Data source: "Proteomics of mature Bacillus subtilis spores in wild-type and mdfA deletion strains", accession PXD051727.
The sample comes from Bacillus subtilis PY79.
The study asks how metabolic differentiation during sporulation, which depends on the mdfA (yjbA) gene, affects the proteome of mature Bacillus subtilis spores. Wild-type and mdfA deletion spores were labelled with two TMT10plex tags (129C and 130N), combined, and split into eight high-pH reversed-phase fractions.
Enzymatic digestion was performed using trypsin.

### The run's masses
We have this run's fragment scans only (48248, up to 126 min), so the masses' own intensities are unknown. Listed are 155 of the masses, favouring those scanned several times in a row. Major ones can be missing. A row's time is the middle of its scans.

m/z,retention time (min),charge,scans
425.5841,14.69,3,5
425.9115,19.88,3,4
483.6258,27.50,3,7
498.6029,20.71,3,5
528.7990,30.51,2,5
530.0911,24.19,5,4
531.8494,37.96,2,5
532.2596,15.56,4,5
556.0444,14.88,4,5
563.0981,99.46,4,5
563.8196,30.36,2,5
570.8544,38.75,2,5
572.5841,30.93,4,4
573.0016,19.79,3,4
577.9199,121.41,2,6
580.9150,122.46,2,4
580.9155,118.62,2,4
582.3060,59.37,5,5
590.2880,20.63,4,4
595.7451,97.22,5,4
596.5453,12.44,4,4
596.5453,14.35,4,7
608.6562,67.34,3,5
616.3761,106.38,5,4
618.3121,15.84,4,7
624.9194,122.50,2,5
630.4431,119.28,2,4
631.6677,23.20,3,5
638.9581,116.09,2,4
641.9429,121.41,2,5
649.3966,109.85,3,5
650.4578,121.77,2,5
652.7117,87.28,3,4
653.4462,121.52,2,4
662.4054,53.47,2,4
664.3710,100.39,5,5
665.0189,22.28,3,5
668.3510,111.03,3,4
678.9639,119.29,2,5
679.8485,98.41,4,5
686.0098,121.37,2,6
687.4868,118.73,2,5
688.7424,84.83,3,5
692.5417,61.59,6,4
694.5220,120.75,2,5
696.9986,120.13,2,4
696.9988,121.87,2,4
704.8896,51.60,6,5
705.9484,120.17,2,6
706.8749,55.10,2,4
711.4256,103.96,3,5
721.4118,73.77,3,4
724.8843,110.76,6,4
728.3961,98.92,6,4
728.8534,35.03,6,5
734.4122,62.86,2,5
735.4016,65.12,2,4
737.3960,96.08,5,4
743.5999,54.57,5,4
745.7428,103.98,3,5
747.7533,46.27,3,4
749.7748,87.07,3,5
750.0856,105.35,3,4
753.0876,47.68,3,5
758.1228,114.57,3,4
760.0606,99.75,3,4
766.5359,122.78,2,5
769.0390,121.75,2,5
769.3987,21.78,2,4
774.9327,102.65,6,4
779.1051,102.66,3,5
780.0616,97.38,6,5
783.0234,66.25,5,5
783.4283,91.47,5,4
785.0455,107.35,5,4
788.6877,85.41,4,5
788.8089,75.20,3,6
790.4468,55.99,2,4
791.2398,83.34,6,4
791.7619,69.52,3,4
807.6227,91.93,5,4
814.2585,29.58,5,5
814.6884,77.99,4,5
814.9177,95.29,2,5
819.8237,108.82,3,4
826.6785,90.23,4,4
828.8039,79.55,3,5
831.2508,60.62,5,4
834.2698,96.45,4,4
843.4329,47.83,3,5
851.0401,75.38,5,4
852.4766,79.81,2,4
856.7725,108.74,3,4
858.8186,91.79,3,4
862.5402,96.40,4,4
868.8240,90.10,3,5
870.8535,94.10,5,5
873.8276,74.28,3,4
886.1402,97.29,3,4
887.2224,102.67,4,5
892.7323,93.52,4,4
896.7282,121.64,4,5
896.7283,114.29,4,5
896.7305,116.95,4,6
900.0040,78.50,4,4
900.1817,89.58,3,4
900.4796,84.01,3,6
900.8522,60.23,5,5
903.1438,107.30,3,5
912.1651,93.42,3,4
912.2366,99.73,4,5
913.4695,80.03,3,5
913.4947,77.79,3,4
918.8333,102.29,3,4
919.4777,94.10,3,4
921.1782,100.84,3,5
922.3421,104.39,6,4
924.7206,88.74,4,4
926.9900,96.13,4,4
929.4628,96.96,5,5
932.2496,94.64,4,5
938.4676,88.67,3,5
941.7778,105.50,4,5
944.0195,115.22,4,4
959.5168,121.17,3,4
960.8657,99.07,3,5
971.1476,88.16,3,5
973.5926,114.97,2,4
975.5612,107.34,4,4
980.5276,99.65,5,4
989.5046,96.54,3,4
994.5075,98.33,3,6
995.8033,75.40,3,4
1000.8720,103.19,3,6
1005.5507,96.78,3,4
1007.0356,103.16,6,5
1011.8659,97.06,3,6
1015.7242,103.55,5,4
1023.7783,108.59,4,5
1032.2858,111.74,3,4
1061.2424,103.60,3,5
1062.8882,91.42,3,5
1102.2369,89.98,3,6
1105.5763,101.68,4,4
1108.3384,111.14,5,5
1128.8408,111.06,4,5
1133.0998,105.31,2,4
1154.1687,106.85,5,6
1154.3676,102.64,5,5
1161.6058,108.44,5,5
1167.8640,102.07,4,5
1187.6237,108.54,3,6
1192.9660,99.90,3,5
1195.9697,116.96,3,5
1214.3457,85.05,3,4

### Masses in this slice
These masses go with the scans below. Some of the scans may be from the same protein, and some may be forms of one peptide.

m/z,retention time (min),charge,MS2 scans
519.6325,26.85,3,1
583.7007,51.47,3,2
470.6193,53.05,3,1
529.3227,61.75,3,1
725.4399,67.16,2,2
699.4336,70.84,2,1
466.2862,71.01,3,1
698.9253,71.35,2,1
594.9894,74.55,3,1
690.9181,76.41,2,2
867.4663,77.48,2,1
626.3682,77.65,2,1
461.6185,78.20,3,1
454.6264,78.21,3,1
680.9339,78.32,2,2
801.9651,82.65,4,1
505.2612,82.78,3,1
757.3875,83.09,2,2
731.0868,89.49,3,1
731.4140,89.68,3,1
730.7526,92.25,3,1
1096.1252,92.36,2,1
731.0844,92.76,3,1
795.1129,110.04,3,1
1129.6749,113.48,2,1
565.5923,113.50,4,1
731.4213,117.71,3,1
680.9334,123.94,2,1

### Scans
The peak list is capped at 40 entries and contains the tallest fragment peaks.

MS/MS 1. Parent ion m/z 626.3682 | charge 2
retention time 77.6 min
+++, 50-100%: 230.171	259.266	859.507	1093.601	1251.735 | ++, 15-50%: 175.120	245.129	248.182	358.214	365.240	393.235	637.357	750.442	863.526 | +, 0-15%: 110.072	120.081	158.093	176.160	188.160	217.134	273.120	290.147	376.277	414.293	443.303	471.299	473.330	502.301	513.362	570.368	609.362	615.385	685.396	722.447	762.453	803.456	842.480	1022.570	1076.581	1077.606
Ranking:
1. [TMT6plex]-YPFLLVDR (prob. 99%)
From: 3-hydroxyacyl-[acyl-carrier-protein] dehydratase FabZ (fabZ, P94584)
Fragment assignments:
* 230.171 = whole tag
* 1251.735 = prec+
* 859.507 = y7+
* 175.120 = y1+
* 750.442 = b4+
* 393.235 = b1+
* 365.240 = a1+
* 637.357 = b3+
* 358.214 = int. PFL
* 863.526 = b5+
* 471.299 = int. PFLL
* 722.447 = a4+
* 120.081 = imm. F
* 273.120 = y2-NH3+
* 762.453 = y6+
* 842.480 = y7-NH3+
* 615.385 = y5+
* 158.093 = y1-NH3+
* 290.147 = y2+
* 609.362 = a3+
* 502.301 = y4+
* 570.368 = int. PFLLV
* 685.396 = int. PFLLVD

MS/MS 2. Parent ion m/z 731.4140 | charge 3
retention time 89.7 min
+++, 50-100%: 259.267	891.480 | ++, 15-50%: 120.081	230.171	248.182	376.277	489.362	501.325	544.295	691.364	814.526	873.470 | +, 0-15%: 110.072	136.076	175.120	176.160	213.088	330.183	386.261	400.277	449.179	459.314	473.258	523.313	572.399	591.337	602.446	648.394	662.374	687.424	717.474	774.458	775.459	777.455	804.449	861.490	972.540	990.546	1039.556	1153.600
Ranking:
1. [TMT6plex]-N[Deamidated]GAAFISVVSSNPDLLK[TMT6plex] picked at isotope +1 (prob. 45%)
2. [TMT6plex]-N[Deamidated]GAAFISVVSSN[Deamidated]PDLLK[TMT6plex] (prob. 40%)
A deamidated peptide is hard to tell from a heavier isotope of the unmodified one.
From: Aminopeptidase AmpS (ampS, P39762)
Fragment assignments, taking the likeliest candidate:
* 891.480 = b7+
* 376.277 = y1+
* 230.171 = whole tag
* 691.364 = b5+
* 873.470 = b7-H2O+
* 120.081 = imm. F
* 814.526 = y5+
* 544.295 = b4+
* 489.362 = y2+
* 602.446 = y3+
* 804.449 = b6+
* 717.474 = y4+
* 213.088 = int. PD
* 972.540 = b8-H2O+
* 990.546 = b8+
* 473.258 = b3+

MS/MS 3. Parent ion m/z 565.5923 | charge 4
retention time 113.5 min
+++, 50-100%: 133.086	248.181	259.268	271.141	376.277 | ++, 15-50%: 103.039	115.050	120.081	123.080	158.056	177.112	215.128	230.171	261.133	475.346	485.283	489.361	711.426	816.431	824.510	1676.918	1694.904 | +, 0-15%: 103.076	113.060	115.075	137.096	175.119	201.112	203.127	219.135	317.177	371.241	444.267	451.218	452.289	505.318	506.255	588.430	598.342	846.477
Ranking:
1. [TMT6plex]-VDPGLILFGLAESELVK[TMT6plex] picked at isotope +1 (prob. 90%)
From: 5-oxoprolinase subunit A (pxpA, P42963)
Fragment assignments:
* 376.277 = y1+
* 230.171 = whole tag
* 711.426 = b5+
* 475.346 = y2+
* 120.081 = imm. F
* 824.510 = b6+
* 598.342 = b4+
* 444.267 = b2+
* 588.430 = y3+

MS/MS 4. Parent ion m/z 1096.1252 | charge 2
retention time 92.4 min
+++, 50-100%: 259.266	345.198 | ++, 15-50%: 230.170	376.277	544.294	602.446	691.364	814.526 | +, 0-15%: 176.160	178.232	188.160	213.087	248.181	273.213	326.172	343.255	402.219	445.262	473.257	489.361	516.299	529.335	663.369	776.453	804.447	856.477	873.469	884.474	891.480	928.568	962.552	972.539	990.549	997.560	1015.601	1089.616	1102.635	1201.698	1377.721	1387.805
Ranking:
1. [TMT6plex]-N[Deamidated]GAAFISVVSSNPDLLK[TMT6plex] (prob. 99%)
From: Aminopeptidase AmpS (ampS, P39762)
Fragment assignments:
* 345.198 = b1+
* 230.170 = whole tag
* 691.364 = b5+
* 376.277 = y1+
* 814.526 = y5+
* 602.446 = y3+
* 544.294 = b4+
* 891.480 = b7+
* 804.447 = b6+
* 873.469 = b7-H2O+
* 489.361 = y2+
* 990.549 = b8+
* 663.369 = a5+
* 473.257 = b3+
* 1102.635 = y8+
* 516.299 = a4+
* 972.539 = b8-H2O+
* 1089.616 = b9+
* 445.262 = a3+
* 928.568 = y6+
* 402.219 = b2+
* 1201.698 = y9+
* 776.453 = a6+
* 962.552 = a8+
* 326.172 = int. PDL
* 1015.601 = y7+
* 1387.805 = y11+
* 213.087 = int. PD
* 1377.721 = b12+

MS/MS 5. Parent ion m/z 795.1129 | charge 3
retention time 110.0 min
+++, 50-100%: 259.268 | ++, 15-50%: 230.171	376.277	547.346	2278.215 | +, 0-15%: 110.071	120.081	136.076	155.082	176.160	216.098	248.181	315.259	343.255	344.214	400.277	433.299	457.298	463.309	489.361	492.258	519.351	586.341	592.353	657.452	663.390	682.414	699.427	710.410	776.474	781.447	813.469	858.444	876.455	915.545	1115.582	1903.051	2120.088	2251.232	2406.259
Ranking:
1. [TMT6plex]-IDETTSLGSVFNILAESK[TMT6plex] picked at isotope +1 (prob. 90%)
From: Flagellar biosynthesis protein FlhF (flhF, Q01960)
Fragment assignments:
* 230.171 = whole tag
* 376.277 = y1+
* 1115.582 = b9-H2O+
* 120.081 = imm. F
* 663.390 = y4+
* 876.455 = b6+
* 463.309 = y2+
* 776.474 = y5+
* 858.444 = b6-H2O+
* 592.353 = y3+
* 343.255 = b1+
* 315.259 = a1+

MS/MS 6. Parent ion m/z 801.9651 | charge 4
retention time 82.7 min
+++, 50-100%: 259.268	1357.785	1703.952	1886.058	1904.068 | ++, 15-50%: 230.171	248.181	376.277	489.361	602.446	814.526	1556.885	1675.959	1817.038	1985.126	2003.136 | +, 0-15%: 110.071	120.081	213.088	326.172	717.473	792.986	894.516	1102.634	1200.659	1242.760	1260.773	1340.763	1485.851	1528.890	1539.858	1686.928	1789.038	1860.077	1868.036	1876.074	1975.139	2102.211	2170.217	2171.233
Ranking:
1. [TMT6plex]-GREELAK[TMT6plex]N[Deamidated]GAAFISVVSSNPDLLK[TMT6plex] picked at isotope +1 (prob. 90%)
From: Aminopeptidase AmpS (ampS, P39762)
Fragment assignments:
* 1886.058 = b14-H2O+
* 1357.785 = b8+
* 1904.068 = b14+
* 1703.952 = b12+
* 814.526 = y5+
* 1817.038 = b13+
* 376.277 = y1+
* 1556.885 = b11+
* 1675.959 = a12+
* 230.171 = whole tag
* 2003.136 = b15+
* 489.361 = y2+
* 1985.126 = b15-H2O+
* 602.446 = y3+
* 1975.139 = a15+
* 1876.074 = a14+
* 1789.038 = a13+
* 717.473 = y4+
* 1242.760 = b7+
* 1340.763 = b8-NH3+
* 213.088 = int. PD
* 1485.851 = b10+
* 1528.890 = a11+
* 1102.634 = y8+
* 2171.233 = b17-H2O+
* 1539.858 = b11-NH3+
* 120.081 = imm. F
* 1686.928 = b12-NH3+
* 326.172 = int. PDL
* 2102.211 = b16+

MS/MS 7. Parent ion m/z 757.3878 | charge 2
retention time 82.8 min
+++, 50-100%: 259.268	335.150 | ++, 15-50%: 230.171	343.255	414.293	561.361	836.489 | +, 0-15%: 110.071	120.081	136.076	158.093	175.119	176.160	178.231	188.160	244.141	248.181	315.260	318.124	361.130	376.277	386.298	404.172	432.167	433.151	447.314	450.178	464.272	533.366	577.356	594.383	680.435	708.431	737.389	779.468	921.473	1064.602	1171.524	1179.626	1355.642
Ranking:
1. [TMT6plex]-LAFFAGIDN[Deamidated]C[Carbamidomethyl]R (prob. 99%)
From: 3-hydroxyacyl-[acyl-carrier-protein] dehydratase FabZ (fabZ, P94584)
Fragment assignments:
* 335.150 = y2+
* 230.171 = whole tag
* 561.361 = b3+
* 414.293 = b2+
* 343.255 = b1+
* 836.489 = b6+
* 708.431 = b4+
* 450.178 = y3+
* 315.260 = a1+
* 318.124 = y2-NH3+
* 779.468 = b5+
* 175.119 = y1+
* 120.081 = imm. F
* 1064.602 = b8+
* 1179.626 = b9+
* 680.435 = a4+
* 533.366 = a3+
* 1171.524 = y10+
* 386.298 = a2+
* 158.093 = y1-NH3+
* 433.151 = y3-NH3+
* 432.167 = y3-H2O+

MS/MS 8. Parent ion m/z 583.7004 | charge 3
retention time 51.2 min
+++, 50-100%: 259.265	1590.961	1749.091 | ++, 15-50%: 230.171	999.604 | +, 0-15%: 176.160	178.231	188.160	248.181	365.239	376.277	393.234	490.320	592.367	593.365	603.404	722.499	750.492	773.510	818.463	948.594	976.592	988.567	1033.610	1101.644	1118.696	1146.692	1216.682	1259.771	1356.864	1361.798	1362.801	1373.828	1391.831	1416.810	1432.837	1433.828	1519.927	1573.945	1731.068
Ranking:
1. [TMT6plex]-YK[TMT6plex]PEGLINK[TMT6plex] (prob. 99%)
From: Probable chaperone CsaA (csaA, P37584)
Fragment assignments:
* 1749.091 = prec+
* 230.171 = whole tag
* 999.604 = y7+
* 1118.696 = a6+
* 1146.692 = b6+
* 1033.610 = b5+
* 490.320 = y2+
* 750.492 = b2+
* 722.499 = a2+
* 976.592 = b4+
* 1373.828 = b8+
* 773.510 = y5+
* 1356.864 = y8+
* 376.277 = y1+
* 603.404 = y3+
* 1259.771 = b7+
* 393.234 = b1+
* 948.594 = a4+
* 365.239 = a1+

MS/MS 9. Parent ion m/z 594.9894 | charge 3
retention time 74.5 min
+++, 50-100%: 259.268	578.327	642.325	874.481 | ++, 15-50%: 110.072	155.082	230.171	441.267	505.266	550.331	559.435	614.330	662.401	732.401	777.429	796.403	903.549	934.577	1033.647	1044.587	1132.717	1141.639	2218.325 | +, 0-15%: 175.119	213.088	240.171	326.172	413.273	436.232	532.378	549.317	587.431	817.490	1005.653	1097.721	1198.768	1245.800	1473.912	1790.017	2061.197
Ranking:
1. [TMT6plex]-M[Oxidation]GAHPGLPDLLGFGR (prob. 99%)
From: 5-oxoprolinase subunit A (pxpA, P42963)
Fragment assignments:
* 874.481 = y8+
* 642.325 = b4+
* 578.327 = b4-CH4SO+
* 662.401 = y6+
* 614.330 = a4+
* 732.401 = b6-CH4SO+
* 441.267 = b3-CH4SO+
* 796.403 = b6+
* 230.171 = whole tag
* 505.266 = b3+
* 1044.587 = y10+
* 1141.639 = y11+
* 110.072 = imm. H
* 777.429 = y7+
* 436.232 = y4+
* 549.317 = y5+
* 326.172 = int. LPD
* 175.119 = y1+

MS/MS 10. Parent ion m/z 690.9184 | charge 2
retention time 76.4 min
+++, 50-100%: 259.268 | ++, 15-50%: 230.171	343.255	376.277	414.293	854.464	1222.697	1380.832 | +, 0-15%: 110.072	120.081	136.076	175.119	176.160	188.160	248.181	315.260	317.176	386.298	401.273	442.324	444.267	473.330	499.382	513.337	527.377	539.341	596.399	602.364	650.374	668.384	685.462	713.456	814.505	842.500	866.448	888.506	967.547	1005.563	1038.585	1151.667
Ranking:
1. [TMT6plex]-IAIWEYK[TMT6plex] (prob. 99%)
From: Immunity protein YezG (yezG, C0H3X4)
Fragment assignments:
* 230.171 = whole tag
* 414.293 = b2+
* 1380.832 = prec+
* 343.255 = b1+
* 376.277 = y1+
* 854.464 = y4+
* 527.377 = b3+
* 315.260 = a1+
* 539.341 = y2+
* 1038.585 = y6+
* 668.384 = y3+
* 842.500 = b5+
* 136.076 = imm. Y
* 967.547 = y5+
* 713.456 = b4+
* 499.382 = a3+
* 386.298 = a2+
* 685.462 = a4+
* 1005.563 = b6+
* 814.505 = a5+
* 650.374 = y3-H2O+

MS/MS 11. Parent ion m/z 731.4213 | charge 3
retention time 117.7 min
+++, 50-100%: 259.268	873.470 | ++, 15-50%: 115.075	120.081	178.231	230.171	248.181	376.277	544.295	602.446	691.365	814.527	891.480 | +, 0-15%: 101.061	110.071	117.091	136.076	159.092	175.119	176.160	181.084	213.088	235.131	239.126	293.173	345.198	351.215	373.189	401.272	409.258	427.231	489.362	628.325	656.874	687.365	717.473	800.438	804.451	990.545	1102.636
Ranking:
1. [TMT6plex]-N[Deamidated]GAAFISVVSSNPDLLK[TMT6plex] picked at isotope +1 (prob. 85%)
2. something else (prob. 15%)
From: Aminopeptidase AmpS (ampS, P39762)
Fragment assignments:
* 873.470 = b7-H2O+
* 691.365 = b5+
* 230.171 = whole tag
* 376.277 = y1+
* 814.527 = y5+
* 544.295 = b4+
* 891.480 = b7+
* 602.446 = y3+
* 120.081 = imm. F
* 489.362 = y2+
* 804.451 = b6+
* 345.198 = b1+
* 990.545 = b8+
* 717.473 = y4+
* 213.088 = int. PD
* 1102.636 = y8+

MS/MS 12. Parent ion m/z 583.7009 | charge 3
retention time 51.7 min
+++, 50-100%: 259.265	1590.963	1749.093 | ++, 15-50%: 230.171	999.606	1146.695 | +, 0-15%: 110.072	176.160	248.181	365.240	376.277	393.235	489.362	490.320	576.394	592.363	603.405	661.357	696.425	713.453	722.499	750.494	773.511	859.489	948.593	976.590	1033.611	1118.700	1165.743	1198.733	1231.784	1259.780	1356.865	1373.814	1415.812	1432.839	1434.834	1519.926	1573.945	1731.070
The same precursor as scan 8. The peaks in common include scan 8's b7+, b8+, y1+, y2+, y3+, y5+, y7+ and y8+.
Ranking:
1. [TMT6plex]-YK[TMT6plex]PEGLINK[TMT6plex] (prob. 99%)
From: Probable chaperone CsaA (csaA, P37584)
Fragment assignments:
* 1749.093 = prec+
* 230.171 = whole tag
* 999.606 = y7+
* 1146.695 = b6+
* 1118.700 = a6+
* 1033.611 = b5+
* 750.494 = b2+
* 722.499 = a2+
* 490.320 = y2+
* 976.590 = b4+
* 376.277 = y1+
* 1356.865 = y8+
* 773.511 = y5+
* 603.405 = y3+
* 1259.780 = b7+
* 1373.814 = b8+
* 948.593 = a4+
* 393.235 = b1+
* 1231.784 = a7+
* 365.240 = a1+

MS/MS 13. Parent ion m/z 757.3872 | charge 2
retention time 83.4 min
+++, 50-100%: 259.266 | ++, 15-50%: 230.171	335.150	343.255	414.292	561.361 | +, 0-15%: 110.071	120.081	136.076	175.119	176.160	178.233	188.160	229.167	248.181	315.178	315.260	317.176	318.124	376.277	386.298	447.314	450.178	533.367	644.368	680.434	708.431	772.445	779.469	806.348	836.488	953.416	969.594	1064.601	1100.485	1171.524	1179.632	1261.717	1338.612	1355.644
The same precursor as scan 7. Shared peaks include that scan's b5+, b6+, b8+, b9+, y1+, y2+, y3+ and y10+.
Ranking:
1. [TMT6plex]-LAFFAGIDN[Deamidated]C[Carbamidomethyl]R (prob. 99%)
From: 3-hydroxyacyl-[acyl-carrier-protein] dehydratase FabZ (fabZ, P94584)
Fragment assignments:
* 335.150 = y2+
* 230.171 = whole tag
* 343.255 = b1+
* 414.292 = b2+
* 561.361 = b3+
* 708.431 = b4+
* 836.488 = b6+
* 120.081 = imm. F
* 450.178 = y3+
* 175.119 = y1+
* 1171.524 = y10+
* 315.260 = a1+
* 318.124 = y2-NH3+
* 779.469 = b5+
* 1100.485 = y9+
* 1179.632 = b9+
* 680.434 = a4+
* 1064.601 = b8+
* 533.367 = a3+
* 806.348 = y7+
* 953.416 = y8+
* 386.298 = a2+

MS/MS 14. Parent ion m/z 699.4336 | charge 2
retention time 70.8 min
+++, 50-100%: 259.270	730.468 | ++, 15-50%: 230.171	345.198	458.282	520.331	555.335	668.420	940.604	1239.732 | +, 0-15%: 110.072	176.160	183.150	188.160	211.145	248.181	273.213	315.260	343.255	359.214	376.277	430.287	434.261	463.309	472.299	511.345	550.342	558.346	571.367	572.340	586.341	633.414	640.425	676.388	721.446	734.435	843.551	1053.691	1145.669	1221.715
Ranking:
1. [TMT6plex]-LIDYISSK[TMT6plex] picked at isotope +1 (prob. 80%)
2. something else (prob. 20%)
From: Uncharacterized protein YlbL (ylbL, O34470), if the peptide is right
Fragment assignments:
* 230.171 = whole tag
* 376.277 = y1+
* 571.367 = b3+
* 463.309 = y2+
* 343.255 = b1+
* 734.435 = b4+
* 550.342 = y3+
* 315.260 = a1+

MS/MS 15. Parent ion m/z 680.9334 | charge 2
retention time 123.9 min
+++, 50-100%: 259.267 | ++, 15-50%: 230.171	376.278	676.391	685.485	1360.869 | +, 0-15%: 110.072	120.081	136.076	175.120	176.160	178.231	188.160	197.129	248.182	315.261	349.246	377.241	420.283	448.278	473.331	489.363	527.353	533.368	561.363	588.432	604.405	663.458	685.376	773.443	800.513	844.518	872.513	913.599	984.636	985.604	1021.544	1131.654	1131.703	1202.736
Ranking:
1. [TMT6plex]-FALDPVLK[TMT6plex] (prob. 99%)
From: Menaquinol:cytochrome c reductase iron-sulfur subunit (qcrA, P46911)
Fragment assignments:
* 685.485 = y4+
* 676.391 = b4+
* 230.171 = whole tag
* 1360.869 = prec+
* 376.278 = y1+
* 448.278 = b2+
* 489.363 = y2+
* 377.241 = b1+
* 349.246 = a1+
* 561.363 = b3+
* 120.081 = imm. F
* 800.513 = y5+
* 872.513 = b6+
* 420.283 = a2+
* 773.443 = b5+
* 984.636 = y7+
* 588.432 = y3+
* 844.518 = a6+
* 913.599 = y6+
* 533.368 = a3+
* 985.604 = b7+
* 197.129 = int. PV

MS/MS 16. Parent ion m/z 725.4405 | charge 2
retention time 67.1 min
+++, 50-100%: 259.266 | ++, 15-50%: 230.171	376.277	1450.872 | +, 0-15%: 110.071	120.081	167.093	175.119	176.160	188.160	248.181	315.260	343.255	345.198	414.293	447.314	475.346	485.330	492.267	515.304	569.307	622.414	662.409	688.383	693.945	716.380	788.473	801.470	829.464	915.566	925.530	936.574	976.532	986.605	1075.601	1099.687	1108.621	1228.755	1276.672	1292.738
Ranking:
1. [TMT6plex]-LAAISM[Oxidation]LEK[TMT6plex] (prob. 40%)
2. something else (prob. 60%)
From: Flagellar biosynthesis protein FlhF (flhF, Q01960), if the peptide is right
Fragment assignments:
* 230.171 = whole tag
* 376.277 = y1+
* 315.260 = a1+
* 343.255 = b1+
* 485.330 = b3+
* 414.293 = b2+
* 788.473 = y5-CH4SO+

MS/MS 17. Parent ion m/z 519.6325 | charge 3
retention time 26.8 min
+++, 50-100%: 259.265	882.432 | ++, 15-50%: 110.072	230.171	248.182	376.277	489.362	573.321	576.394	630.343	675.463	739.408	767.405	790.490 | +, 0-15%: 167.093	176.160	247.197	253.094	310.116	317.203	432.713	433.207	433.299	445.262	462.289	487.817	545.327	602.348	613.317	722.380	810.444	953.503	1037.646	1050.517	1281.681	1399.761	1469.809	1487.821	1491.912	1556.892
Ranking:
1. [TMT6plex]-SQQGHDVSLK[TMT6plex] (prob. 99%)
From: 5-oxoprolinase subunit A (pxpA, P42963)
Fragment assignments:
* 882.432 = b6+
* 630.343 = b4+
* 576.394 = y3+
* 739.408 = a5+
* 110.072 = imm. H
* 230.171 = whole tag
* 376.277 = y1+
* 675.463 = y4+
* 573.321 = b3+
* 790.490 = y5+
* 767.405 = b5+
* 489.362 = y2+
* 445.262 = b2+
* 1556.892 = prec+
* 1050.517 = b8-H2O+
* 433.207 = b6-NH3++
* 545.327 = a3+
* 253.094 = int. HD
* 613.317 = b4-NH3+
* 317.203 = b1+
* 602.348 = a4+
* 432.713 = b6-H2O++
* 310.116 = int. GHD

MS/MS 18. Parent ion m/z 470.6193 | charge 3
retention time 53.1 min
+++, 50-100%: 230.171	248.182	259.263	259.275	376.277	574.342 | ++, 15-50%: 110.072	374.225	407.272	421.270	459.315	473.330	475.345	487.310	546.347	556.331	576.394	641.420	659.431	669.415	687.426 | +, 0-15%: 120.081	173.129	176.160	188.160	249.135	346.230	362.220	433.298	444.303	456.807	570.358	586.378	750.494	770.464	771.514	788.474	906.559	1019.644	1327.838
Ranking:
1. [TMT6plex]-GSLSLM[Oxidation]TVK[TMT6plex] (prob. 99%)
From: Uncharacterized protein YlbL (ylbL, O34470)
Fragment assignments:
* 574.342 = b4+
* 376.277 = y1+
* 230.171 = whole tag
* 475.345 = y2+
* 556.331 = b4-H2O+
* 576.394 = y3+
* 487.310 = b3+
* 687.426 = b5+
* 659.431 = a5+
* 374.225 = b2+
* 546.347 = a4+
* 459.315 = a3+
* 669.415 = b5-H2O+
* 362.220 = y4++
* 346.230 = a2+
* 770.464 = b6-CH4SO+

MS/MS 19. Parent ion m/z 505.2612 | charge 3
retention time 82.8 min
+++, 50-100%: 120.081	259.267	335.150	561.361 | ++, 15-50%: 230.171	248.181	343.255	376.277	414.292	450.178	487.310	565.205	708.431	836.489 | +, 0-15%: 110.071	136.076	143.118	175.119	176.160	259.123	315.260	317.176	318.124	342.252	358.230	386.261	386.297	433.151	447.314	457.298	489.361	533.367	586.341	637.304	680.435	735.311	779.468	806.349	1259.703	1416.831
Same neutral mass as scan 7, at another charge and at about the same time. Recurring here: that scan's b2+, b3+, b4+, b5+, b6+, y1+, y2+ and y3+.
Ranking:
1. [TMT6plex]-LAFFAGIDN[Deamidated]C[Carbamidomethyl]R (prob. 99%)
From: 3-hydroxyacyl-[acyl-carrier-protein] dehydratase FabZ (fabZ, P94584)
Fragment assignments:
* 335.150 = y2+
* 561.361 = b3+
* 120.081 = imm. F
* 414.292 = b2+
* 230.171 = whole tag
* 708.431 = b4+
* 565.205 = y4+
* 836.489 = b6+
* 450.178 = y3+
* 343.255 = b1+
* 533.367 = a3+
* 779.468 = b5+
* 735.311 = y6+
* 680.435 = a4+
* 175.119 = y1+
* 315.260 = a1+
* 318.124 = y2-NH3+
* 806.349 = y7+
* 386.297 = a2+
* 433.151 = y3-NH3+

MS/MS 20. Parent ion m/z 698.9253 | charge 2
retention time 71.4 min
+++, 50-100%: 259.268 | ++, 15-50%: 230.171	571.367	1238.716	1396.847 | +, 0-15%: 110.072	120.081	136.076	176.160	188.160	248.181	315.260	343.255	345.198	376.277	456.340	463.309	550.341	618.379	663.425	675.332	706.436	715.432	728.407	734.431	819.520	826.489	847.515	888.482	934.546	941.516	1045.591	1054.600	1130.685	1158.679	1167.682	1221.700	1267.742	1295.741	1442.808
Ranking:
1. [TMT6plex]-LIDYISSK[TMT6plex] (prob. 99%)
From: Uncharacterized protein YlbL (ylbL, O34470)
Fragment assignments:
* 230.171 = whole tag
* 1396.847 = prec+
* 571.367 = b3+
* 343.255 = b1+
* 550.341 = y3+
* 734.431 = b4+
* 826.489 = y5+
* 376.277 = y1+
* 315.260 = a1+
* 941.516 = y6+
* 1054.600 = y7+
* 847.515 = b5+
* 663.425 = y4+
* 463.309 = y2+
* 456.340 = b2+
* 136.076 = imm. Y
* 934.546 = b6+
* 706.436 = a4+
* 819.520 = a5+

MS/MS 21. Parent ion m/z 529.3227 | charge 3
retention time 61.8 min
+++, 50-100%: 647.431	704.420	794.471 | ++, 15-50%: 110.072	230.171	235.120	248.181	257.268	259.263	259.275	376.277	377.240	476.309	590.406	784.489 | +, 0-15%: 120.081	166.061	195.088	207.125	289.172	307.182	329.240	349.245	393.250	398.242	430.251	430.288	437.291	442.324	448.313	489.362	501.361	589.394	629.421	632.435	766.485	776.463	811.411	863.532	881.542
Ranking:
1. [TMT6plex]-FVIDPHGTLK[TMT6plex] picked at isotope +1 (prob. 99%)
From: Glutathione-independent formaldehyde dehydrogenase (yycR, Q45604)
Fragment assignments:
* 704.420 = b4+
* 647.431 = y4+
* 784.489 = y5+
* 230.171 = whole tag
* 110.072 = imm. H
* 376.277 = y1+
* 476.309 = b2+
* 235.120 = int. PH
* 377.240 = b1+
* 590.406 = y3+
* 489.362 = y2+
* 766.485 = y5-H2O+
* 589.394 = b3+
* 120.081 = imm. F
* 207.125 = int. PH-CO
* 863.532 = y6-H2O+
* 349.245 = a1+
* 195.088 = int. HG
* 629.421 = y4-H2O+
* 448.313 = a2+
* 881.542 = y6+

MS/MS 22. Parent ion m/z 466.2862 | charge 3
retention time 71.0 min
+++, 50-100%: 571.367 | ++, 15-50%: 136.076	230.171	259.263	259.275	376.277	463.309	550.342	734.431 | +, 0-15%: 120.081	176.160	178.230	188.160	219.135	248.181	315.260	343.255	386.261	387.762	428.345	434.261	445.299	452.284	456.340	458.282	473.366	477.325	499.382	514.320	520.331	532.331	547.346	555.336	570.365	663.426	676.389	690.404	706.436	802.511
The same neutral mass as scan 20, at another charge and at about the same time. Shared peaks include that scan's b1+, b2+, b3+, b4+, y1+, y2+, y3+ and y4+.
Ranking:
1. [TMT6plex]-LIDYISSK[TMT6plex] (prob. 99%)
From: Uncharacterized protein YlbL (ylbL, O34470)
Fragment assignments:
* 571.367 = b3+
* 550.342 = y3+
* 734.431 = b4+
* 463.309 = y2+
* 376.277 = y1+
* 230.171 = whole tag
* 136.076 = imm. Y
* 706.436 = a4+
* 343.255 = b1+
* 456.340 = b2+
* 315.260 = a1+
* 532.331 = y3-H2O+
* 663.426 = y4+
* 428.345 = a2+
* 445.299 = y2-H2O+

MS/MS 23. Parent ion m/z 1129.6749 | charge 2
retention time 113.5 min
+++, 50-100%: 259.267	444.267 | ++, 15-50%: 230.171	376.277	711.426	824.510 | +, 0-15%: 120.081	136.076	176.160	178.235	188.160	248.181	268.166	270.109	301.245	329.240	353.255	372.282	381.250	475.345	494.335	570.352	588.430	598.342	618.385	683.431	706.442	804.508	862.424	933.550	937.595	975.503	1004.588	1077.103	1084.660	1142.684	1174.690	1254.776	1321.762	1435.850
Ranking:
1. [TMT6plex]-VDPGLILFGLAESELVK[TMT6plex] (prob. 99%)
From: 5-oxoprolinase subunit A (pxpA, P42963)
Fragment assignments:
* 444.267 = b2+
* 230.171 = whole tag
* 376.277 = y1+
* 711.426 = b5+
* 824.510 = b6+
* 329.240 = b1+
* 683.431 = a5+
* 598.342 = b4+
* 937.595 = b7+
* 588.430 = y3+
* 475.345 = y2+
* 301.245 = a1+
* 804.508 = y5+
* 1004.588 = y7+
* 268.166 = int. PGL
* 1174.690 = y9+
* 1321.762 = y10+
* 270.109 = int. DPG
* 1084.660 = b8+
* 381.250 = int. PGLI
* 120.081 = imm. F
* 933.550 = y6+
* 1254.776 = b10+
* 494.335 = int. PGLIL

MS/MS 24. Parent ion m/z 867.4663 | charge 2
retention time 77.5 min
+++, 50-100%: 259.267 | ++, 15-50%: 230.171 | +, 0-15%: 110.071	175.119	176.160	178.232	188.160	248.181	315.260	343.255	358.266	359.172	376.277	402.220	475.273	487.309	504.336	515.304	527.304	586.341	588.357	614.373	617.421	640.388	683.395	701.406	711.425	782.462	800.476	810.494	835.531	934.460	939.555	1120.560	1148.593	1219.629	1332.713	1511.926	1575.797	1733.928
Ranking:
1. [TMT6plex]-GDIVSVPFNIAC[Carbamidomethyl]GR (prob. 90%)
From: Glutathione-independent formaldehyde dehydrogenase (yycR, Q45604)
Fragment assignments:
* 230.171 = whole tag
* 402.220 = b2+
* 1733.928 = prec+
* 934.460 = y8+
* 701.406 = b5+
* 515.304 = b3+
* 800.476 = b6+
* 1332.713 = y12+
* 683.395 = b5-H2O+
* 614.373 = b4+
* 1120.560 = y10+
* 175.119 = y1+
* 487.309 = a3+
* 1219.629 = y11+
* 782.462 = b6-H2O+

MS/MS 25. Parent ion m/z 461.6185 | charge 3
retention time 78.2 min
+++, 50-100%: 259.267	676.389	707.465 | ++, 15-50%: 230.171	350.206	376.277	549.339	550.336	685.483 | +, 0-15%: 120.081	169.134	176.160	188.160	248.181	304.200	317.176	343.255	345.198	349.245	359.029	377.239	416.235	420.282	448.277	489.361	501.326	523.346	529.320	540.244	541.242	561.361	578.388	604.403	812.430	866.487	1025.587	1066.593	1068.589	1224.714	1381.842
Relative to scan 15, the neutral mass is about 21.98 Da heavier. Recurring here: that scan's b1+, b2+, b3+, y1+, y2+ and y4+.
Ranking:
1. [TMT6plex]-FALDPVLK[TMT6plex], carrying a sodium ion in place of a proton (+21.982 Da) at an undetermined site (prob. 90%)
From: Menaquinol:cytochrome c reductase iron-sulfur subunit (qcrA, P46911)
Fragment assignments:
* 230.171 = whole tag
* 685.483 = y4+
* 376.277 = y1+
* 448.277 = b2+
* 377.239 = b1+
* 120.081 = imm. F
* 561.361 = b3+
* 489.361 = y2+
* 349.245 = a1+
* 420.282 = a2+

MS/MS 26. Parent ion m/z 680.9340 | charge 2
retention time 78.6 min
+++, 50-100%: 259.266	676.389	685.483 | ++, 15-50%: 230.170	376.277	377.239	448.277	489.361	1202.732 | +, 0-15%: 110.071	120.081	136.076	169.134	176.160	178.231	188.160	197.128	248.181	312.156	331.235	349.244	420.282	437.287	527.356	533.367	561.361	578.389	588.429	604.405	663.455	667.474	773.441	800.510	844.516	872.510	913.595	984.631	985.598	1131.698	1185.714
The same precursor as scan 15, but 45 min earlier. Recurring here: that scan's b7+, y1+, y2+, y3+, y4+, y5+, y6+ and y7+.
Ranking:
1. [TMT6plex]-FALDPVLK[TMT6plex] (prob. 99%)
From: Menaquinol:cytochrome c reductase iron-sulfur subunit (qcrA, P46911)
Fragment assignments:
* 685.483 = y4+
* 676.389 = b4+
* 230.170 = whole tag
* 376.277 = y1+
* 448.277 = b2+
* 489.361 = y2+
* 377.239 = b1+
* 561.361 = b3+
* 349.244 = a1+
* 800.510 = y5+
* 872.510 = b6+
* 420.282 = a2+
* 984.631 = y7+
* 844.516 = a6+
* 533.367 = a3+
* 588.429 = y3+
* 985.598 = b7+
* 913.595 = y6+
* 773.441 = b5+
* 197.128 = int. PV
* 169.134 = int. PV-CO
* 120.081 = imm. F
* 312.156 = int. DPV
* 667.474 = y4-H2O+

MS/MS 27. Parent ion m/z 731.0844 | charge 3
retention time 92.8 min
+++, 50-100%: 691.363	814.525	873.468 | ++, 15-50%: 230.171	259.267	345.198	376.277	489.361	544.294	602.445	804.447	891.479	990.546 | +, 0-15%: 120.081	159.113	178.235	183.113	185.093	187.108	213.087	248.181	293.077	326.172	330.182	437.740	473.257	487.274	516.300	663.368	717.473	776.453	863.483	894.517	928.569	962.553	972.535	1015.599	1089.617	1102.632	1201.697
The same neutral mass as scan 4, in a different charge state and at about the same time. Shared peaks include scan 4's y1+, y2+, y3+, y5+, y6+, y7+, y8+ and y9+.
Ranking:
1. [TMT6plex]-N[Deamidated]GAAFISVVSSNPDLLK[TMT6plex] (prob. 99%)
From: Aminopeptidase AmpS (ampS, P39762)
Fragment assignments:
* 873.468 = b7-H2O+
* 691.363 = b5+
* 814.525 = y5+
* 544.294 = b4+
* 891.479 = b7+
* 376.277 = y1+
* 602.445 = y3+
* 489.361 = y2+
* 804.447 = b6+
* 230.171 = whole tag
* 345.198 = b1+
* 990.546 = b8+
* 120.081 = imm. F
* 717.473 = y4+
* 972.535 = b8-H2O+
* 213.087 = int. PD
* 663.368 = a5+
* 1102.632 = y8+
* 473.257 = b3+
* 326.172 = int. PDL
* 1089.617 = b9+
* 928.569 = y6+
* 962.553 = a8+
* 1015.599 = y7+
* 187.108 = int. SV
* 516.300 = a4+
* 776.453 = a6+
* 159.113 = int. SV-CO
* 863.483 = a7+
* 185.093 = int. PD-CO
* 1201.697 = y9+

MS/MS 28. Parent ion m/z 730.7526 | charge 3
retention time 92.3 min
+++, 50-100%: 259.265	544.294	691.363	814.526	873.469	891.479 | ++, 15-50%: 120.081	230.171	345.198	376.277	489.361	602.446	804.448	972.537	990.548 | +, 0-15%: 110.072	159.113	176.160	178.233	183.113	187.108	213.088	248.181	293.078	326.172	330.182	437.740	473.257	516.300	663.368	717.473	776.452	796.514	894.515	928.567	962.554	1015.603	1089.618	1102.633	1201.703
Against scan 27, this peptide measures about 1.00 Da lighter. Recurring here: scan 27's y2+, y3+, y4+, y5+, y6+, y7+, y8+ and y9+.
Ranking:
1. [TMT6plex]-NGAAFISVVSSNPDLLK[TMT6plex] (prob. 99%)
From: Aminopeptidase AmpS (ampS, P39762)
Fragment assignments:
* 873.469 = b7-NH3+
* 814.526 = y5+
* 376.277 = y1+
* 602.446 = y3+
* 489.361 = y2+
* 230.171 = whole tag
* 120.081 = imm. F
* 972.537 = b8-NH3+
* 717.473 = y4+
* 213.088 = int. PD
* 1102.633 = y8+
* 326.172 = int. PDL
* 1015.603 = y7+
* 187.108 = int. SV
* 928.567 = y6+
* 796.514 = y5-H2O+
* 159.113 = int. SV-CO
* 1201.703 = y9+

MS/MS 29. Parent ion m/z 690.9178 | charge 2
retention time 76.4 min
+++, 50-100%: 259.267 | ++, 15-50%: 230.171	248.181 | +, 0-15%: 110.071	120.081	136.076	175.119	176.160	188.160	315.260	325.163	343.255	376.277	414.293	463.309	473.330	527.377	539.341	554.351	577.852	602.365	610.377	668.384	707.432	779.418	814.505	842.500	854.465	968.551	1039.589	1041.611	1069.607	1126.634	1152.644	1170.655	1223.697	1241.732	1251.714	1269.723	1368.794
Same precursor as scan 10 and at about the same time. The peaks in common include scan 10's b1+, b2+, b3+, b5+, y1+, y2+, y3+ and y4+.
Ranking:
1. [TMT6plex]-IAIWEYK[TMT6plex] (prob. 99%)
From: Immunity protein YezG (yezG, C0H3X4)
Fragment assignments:
* 230.171 = whole tag
* 376.277 = y1+
* 414.293 = b2+
* 343.255 = b1+
* 136.076 = imm. Y
* 315.260 = a1+
* 527.377 = b3+
* 539.341 = y2+
* 854.465 = y4+
* 668.384 = y3+
* 842.500 = b5+
* 814.505 = a5+

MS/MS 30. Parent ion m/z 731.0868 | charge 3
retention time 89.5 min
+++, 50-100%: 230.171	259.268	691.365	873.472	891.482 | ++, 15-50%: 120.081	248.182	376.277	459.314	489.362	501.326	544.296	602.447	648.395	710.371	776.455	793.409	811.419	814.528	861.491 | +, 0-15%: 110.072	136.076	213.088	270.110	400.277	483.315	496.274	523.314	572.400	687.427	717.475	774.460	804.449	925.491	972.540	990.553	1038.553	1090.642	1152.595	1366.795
The same neutral mass as scan 4, in a different charge state, but 3 min earlier. Recurring here: scan 4's b5+, b6+, b7+, b8+, y1+, y2+, y3+ and y5+.
Ranking:
1. [TMT6plex]-N[Deamidated]GAAFISVVSSNPDLLK[TMT6plex] (prob. 95%)
From: Aminopeptidase AmpS (ampS, P39762)
Fragment assignments:
* 891.482 = b7+
* 873.472 = b7-H2O+
* 230.171 = whole tag
* 691.365 = b5+
* 376.277 = y1+
* 120.081 = imm. F
* 814.528 = y5+
* 544.296 = b4+
* 776.455 = a6+
* 602.447 = y3+
* 489.362 = y2+
* 804.449 = b6+
* 972.540 = b8-H2O+
* 717.475 = y4+
* 213.088 = int. PD
* 990.553 = b8+

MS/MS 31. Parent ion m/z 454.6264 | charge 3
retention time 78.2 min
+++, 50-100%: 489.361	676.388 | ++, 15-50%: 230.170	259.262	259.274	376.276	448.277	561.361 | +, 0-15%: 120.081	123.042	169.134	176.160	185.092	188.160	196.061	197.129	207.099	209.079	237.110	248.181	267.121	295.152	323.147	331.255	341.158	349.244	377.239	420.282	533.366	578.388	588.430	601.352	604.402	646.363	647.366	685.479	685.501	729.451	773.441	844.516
Ranking:
1. [TMT6plex]-FALDPVLK[TMT6plex] picked at isotope +1 (prob. 99%)
From: Menaquinol:cytochrome c reductase iron-sulfur subunit (qcrA, P46911)
Fragment assignments:
* 676.388 = b4+
* 489.361 = y2+
* 376.276 = y1+
* 448.277 = b2+
* 230.170 = whole tag
* 561.361 = b3+
* 377.239 = b1+
* 588.430 = y3+
* 169.134 = int. PV-CO
* 120.081 = imm. F
* 420.282 = a2+
* 773.441 = b5+
* 349.244 = a1+
* 533.366 = a3+
* 685.479 = y4+
* 197.129 = int. PV

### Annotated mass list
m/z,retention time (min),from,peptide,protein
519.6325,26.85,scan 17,[TMT6plex]-SQQGHDVSLK[TMT6plex],pxpA
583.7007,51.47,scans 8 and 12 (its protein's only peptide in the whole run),[TMT6plex]-YK[TMT6plex]PEGLINK[TMT6plex],csaA (rests on one peptide)
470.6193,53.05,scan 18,[TMT6plex]-GSLSLM[Oxidation]TVK[TMT6plex],ylbL
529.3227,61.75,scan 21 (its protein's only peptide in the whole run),[TMT6plex]-FVIDPHGTLK[TMT6plex] picked at isotope +1,yycR (rests on one peptide)
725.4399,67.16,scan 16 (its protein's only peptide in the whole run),[TMT6plex]-LAAISM[Oxidation]LEK[TMT6plex] (only a guess),"flhF, if the peptide is right (rests on one peptide)"
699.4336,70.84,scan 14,[TMT6plex]-LIDYISSK[TMT6plex] picked at isotope +1 (uncertain),"ylbL, if the peptide is right"
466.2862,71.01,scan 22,[TMT6plex]-LIDYISSK[TMT6plex],ylbL
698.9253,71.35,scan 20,[TMT6plex]-LIDYISSK[TMT6plex],ylbL
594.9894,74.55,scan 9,[TMT6plex]-M[Oxidation]GAHPGLPDLLGFGR,pxpA
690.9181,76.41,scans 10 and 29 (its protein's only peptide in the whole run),[TMT6plex]-IAIWEYK[TMT6plex],yezG (rests on one peptide)
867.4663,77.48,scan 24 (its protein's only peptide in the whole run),[TMT6plex]-GDIVSVPFNIAC[Carbamidomethyl]GR,yycR (rests on one peptide)
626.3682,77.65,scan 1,[TMT6plex]-YPFLLVDR,fabZ
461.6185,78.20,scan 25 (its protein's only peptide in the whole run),[TMT6plex]-FALDPVLK[TMT6plex] with a sodium ion in place of a proton (+21.982 Da); the site is not settled,qcrA (rests on one peptide)
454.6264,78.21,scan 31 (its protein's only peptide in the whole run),[TMT6plex]-FALDPVLK[TMT6plex] picked at isotope +1,qcrA (rests on one peptide)
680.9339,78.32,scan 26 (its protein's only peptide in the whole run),[TMT6plex]-FALDPVLK[TMT6plex],qcrA (rests on one peptide)
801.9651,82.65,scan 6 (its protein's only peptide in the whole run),[TMT6plex]-GREELAK[TMT6plex]N[Deamidated]GAAFISVVSSNPDLLK[TMT6plex] picked at isotope +1,ampS (rests on one peptide)
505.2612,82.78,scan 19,[TMT6plex]-LAFFAGIDN[Deamidated]C[Carbamidomethyl]R,fabZ
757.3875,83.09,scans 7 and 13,[TMT6plex]-LAFFAGIDN[Deamidated]C[Carbamidomethyl]R,fabZ
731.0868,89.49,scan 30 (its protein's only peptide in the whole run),[TMT6plex]-N[Deamidated]GAAFISVVSSNPDLLK[TMT6plex],ampS (rests on one peptide)
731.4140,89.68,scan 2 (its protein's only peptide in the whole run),[TMT6plex]-N[Deamidated]GAAFISVVSSNPDLLK[TMT6plex] picked at isotope +1 (uncertain),ampS (rests on one peptide)
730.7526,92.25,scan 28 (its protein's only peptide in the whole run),[TMT6plex]-NGAAFISVVSSNPDLLK[TMT6plex],ampS (rests on one peptide)
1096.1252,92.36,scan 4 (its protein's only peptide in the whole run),[TMT6plex]-N[Deamidated]GAAFISVVSSNPDLLK[TMT6plex],ampS (rests on one peptide)
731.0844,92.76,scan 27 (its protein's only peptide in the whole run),[TMT6plex]-N[Deamidated]GAAFISVVSSNPDLLK[TMT6plex],ampS (rests on one peptide)
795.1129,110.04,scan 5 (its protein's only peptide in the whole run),[TMT6plex]-IDETTSLGSVFNILAESK[TMT6plex] picked at isotope +1,flhF (rests on one peptide)
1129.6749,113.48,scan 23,[TMT6plex]-VDPGLILFGLAESELVK[TMT6plex],pxpA
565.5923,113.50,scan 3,[TMT6plex]-VDPGLILFGLAESELVK[TMT6plex] picked at isotope +1,pxpA
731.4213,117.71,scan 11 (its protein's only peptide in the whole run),[TMT6plex]-N[Deamidated]GAAFISVVSSNPDLLK[TMT6plex] picked at isotope +1,ampS (rests on one peptide)
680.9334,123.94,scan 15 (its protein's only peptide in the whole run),[TMT6plex]-FALDPVLK[TMT6plex],qcrA (rests on one peptide)

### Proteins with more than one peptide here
- Scans 1, 7, 13 and 19: 2 peptides of 3-hydroxyacyl-[acyl-carrier-protein] dehydratase FabZ (fabZ, P94584). These scans cover residues 15-22 and 82-92 of its 141 residues.
- Scans 2, 4, 6, 11, 27, 28 and 30: 2 peptides of Aminopeptidase AmpS (ampS, P39762). These scans cover residues 87-110 of its 410 residues.
- Scans 3, 9, 17 and 23: 3 peptides of 5-oxoprolinase subunit A (pxpA, P42963). These scans cover residues 60-74, 136-152 and 208-217 of its 257 residues.
- Scans 18, 20 and 22: 2 peptides of Uncharacterized protein YlbL (ylbL, O34470). These scans cover residues 52-60 and 165-172 of its 341 residues. Scan 14 may belong here too.
- Scans 21 and 24: 2 peptides of Glutathione-independent formaldehyde dehydrogenase (yycR, Q45604). These scans cover residues 101-114 and 399-408 of its 408 residues.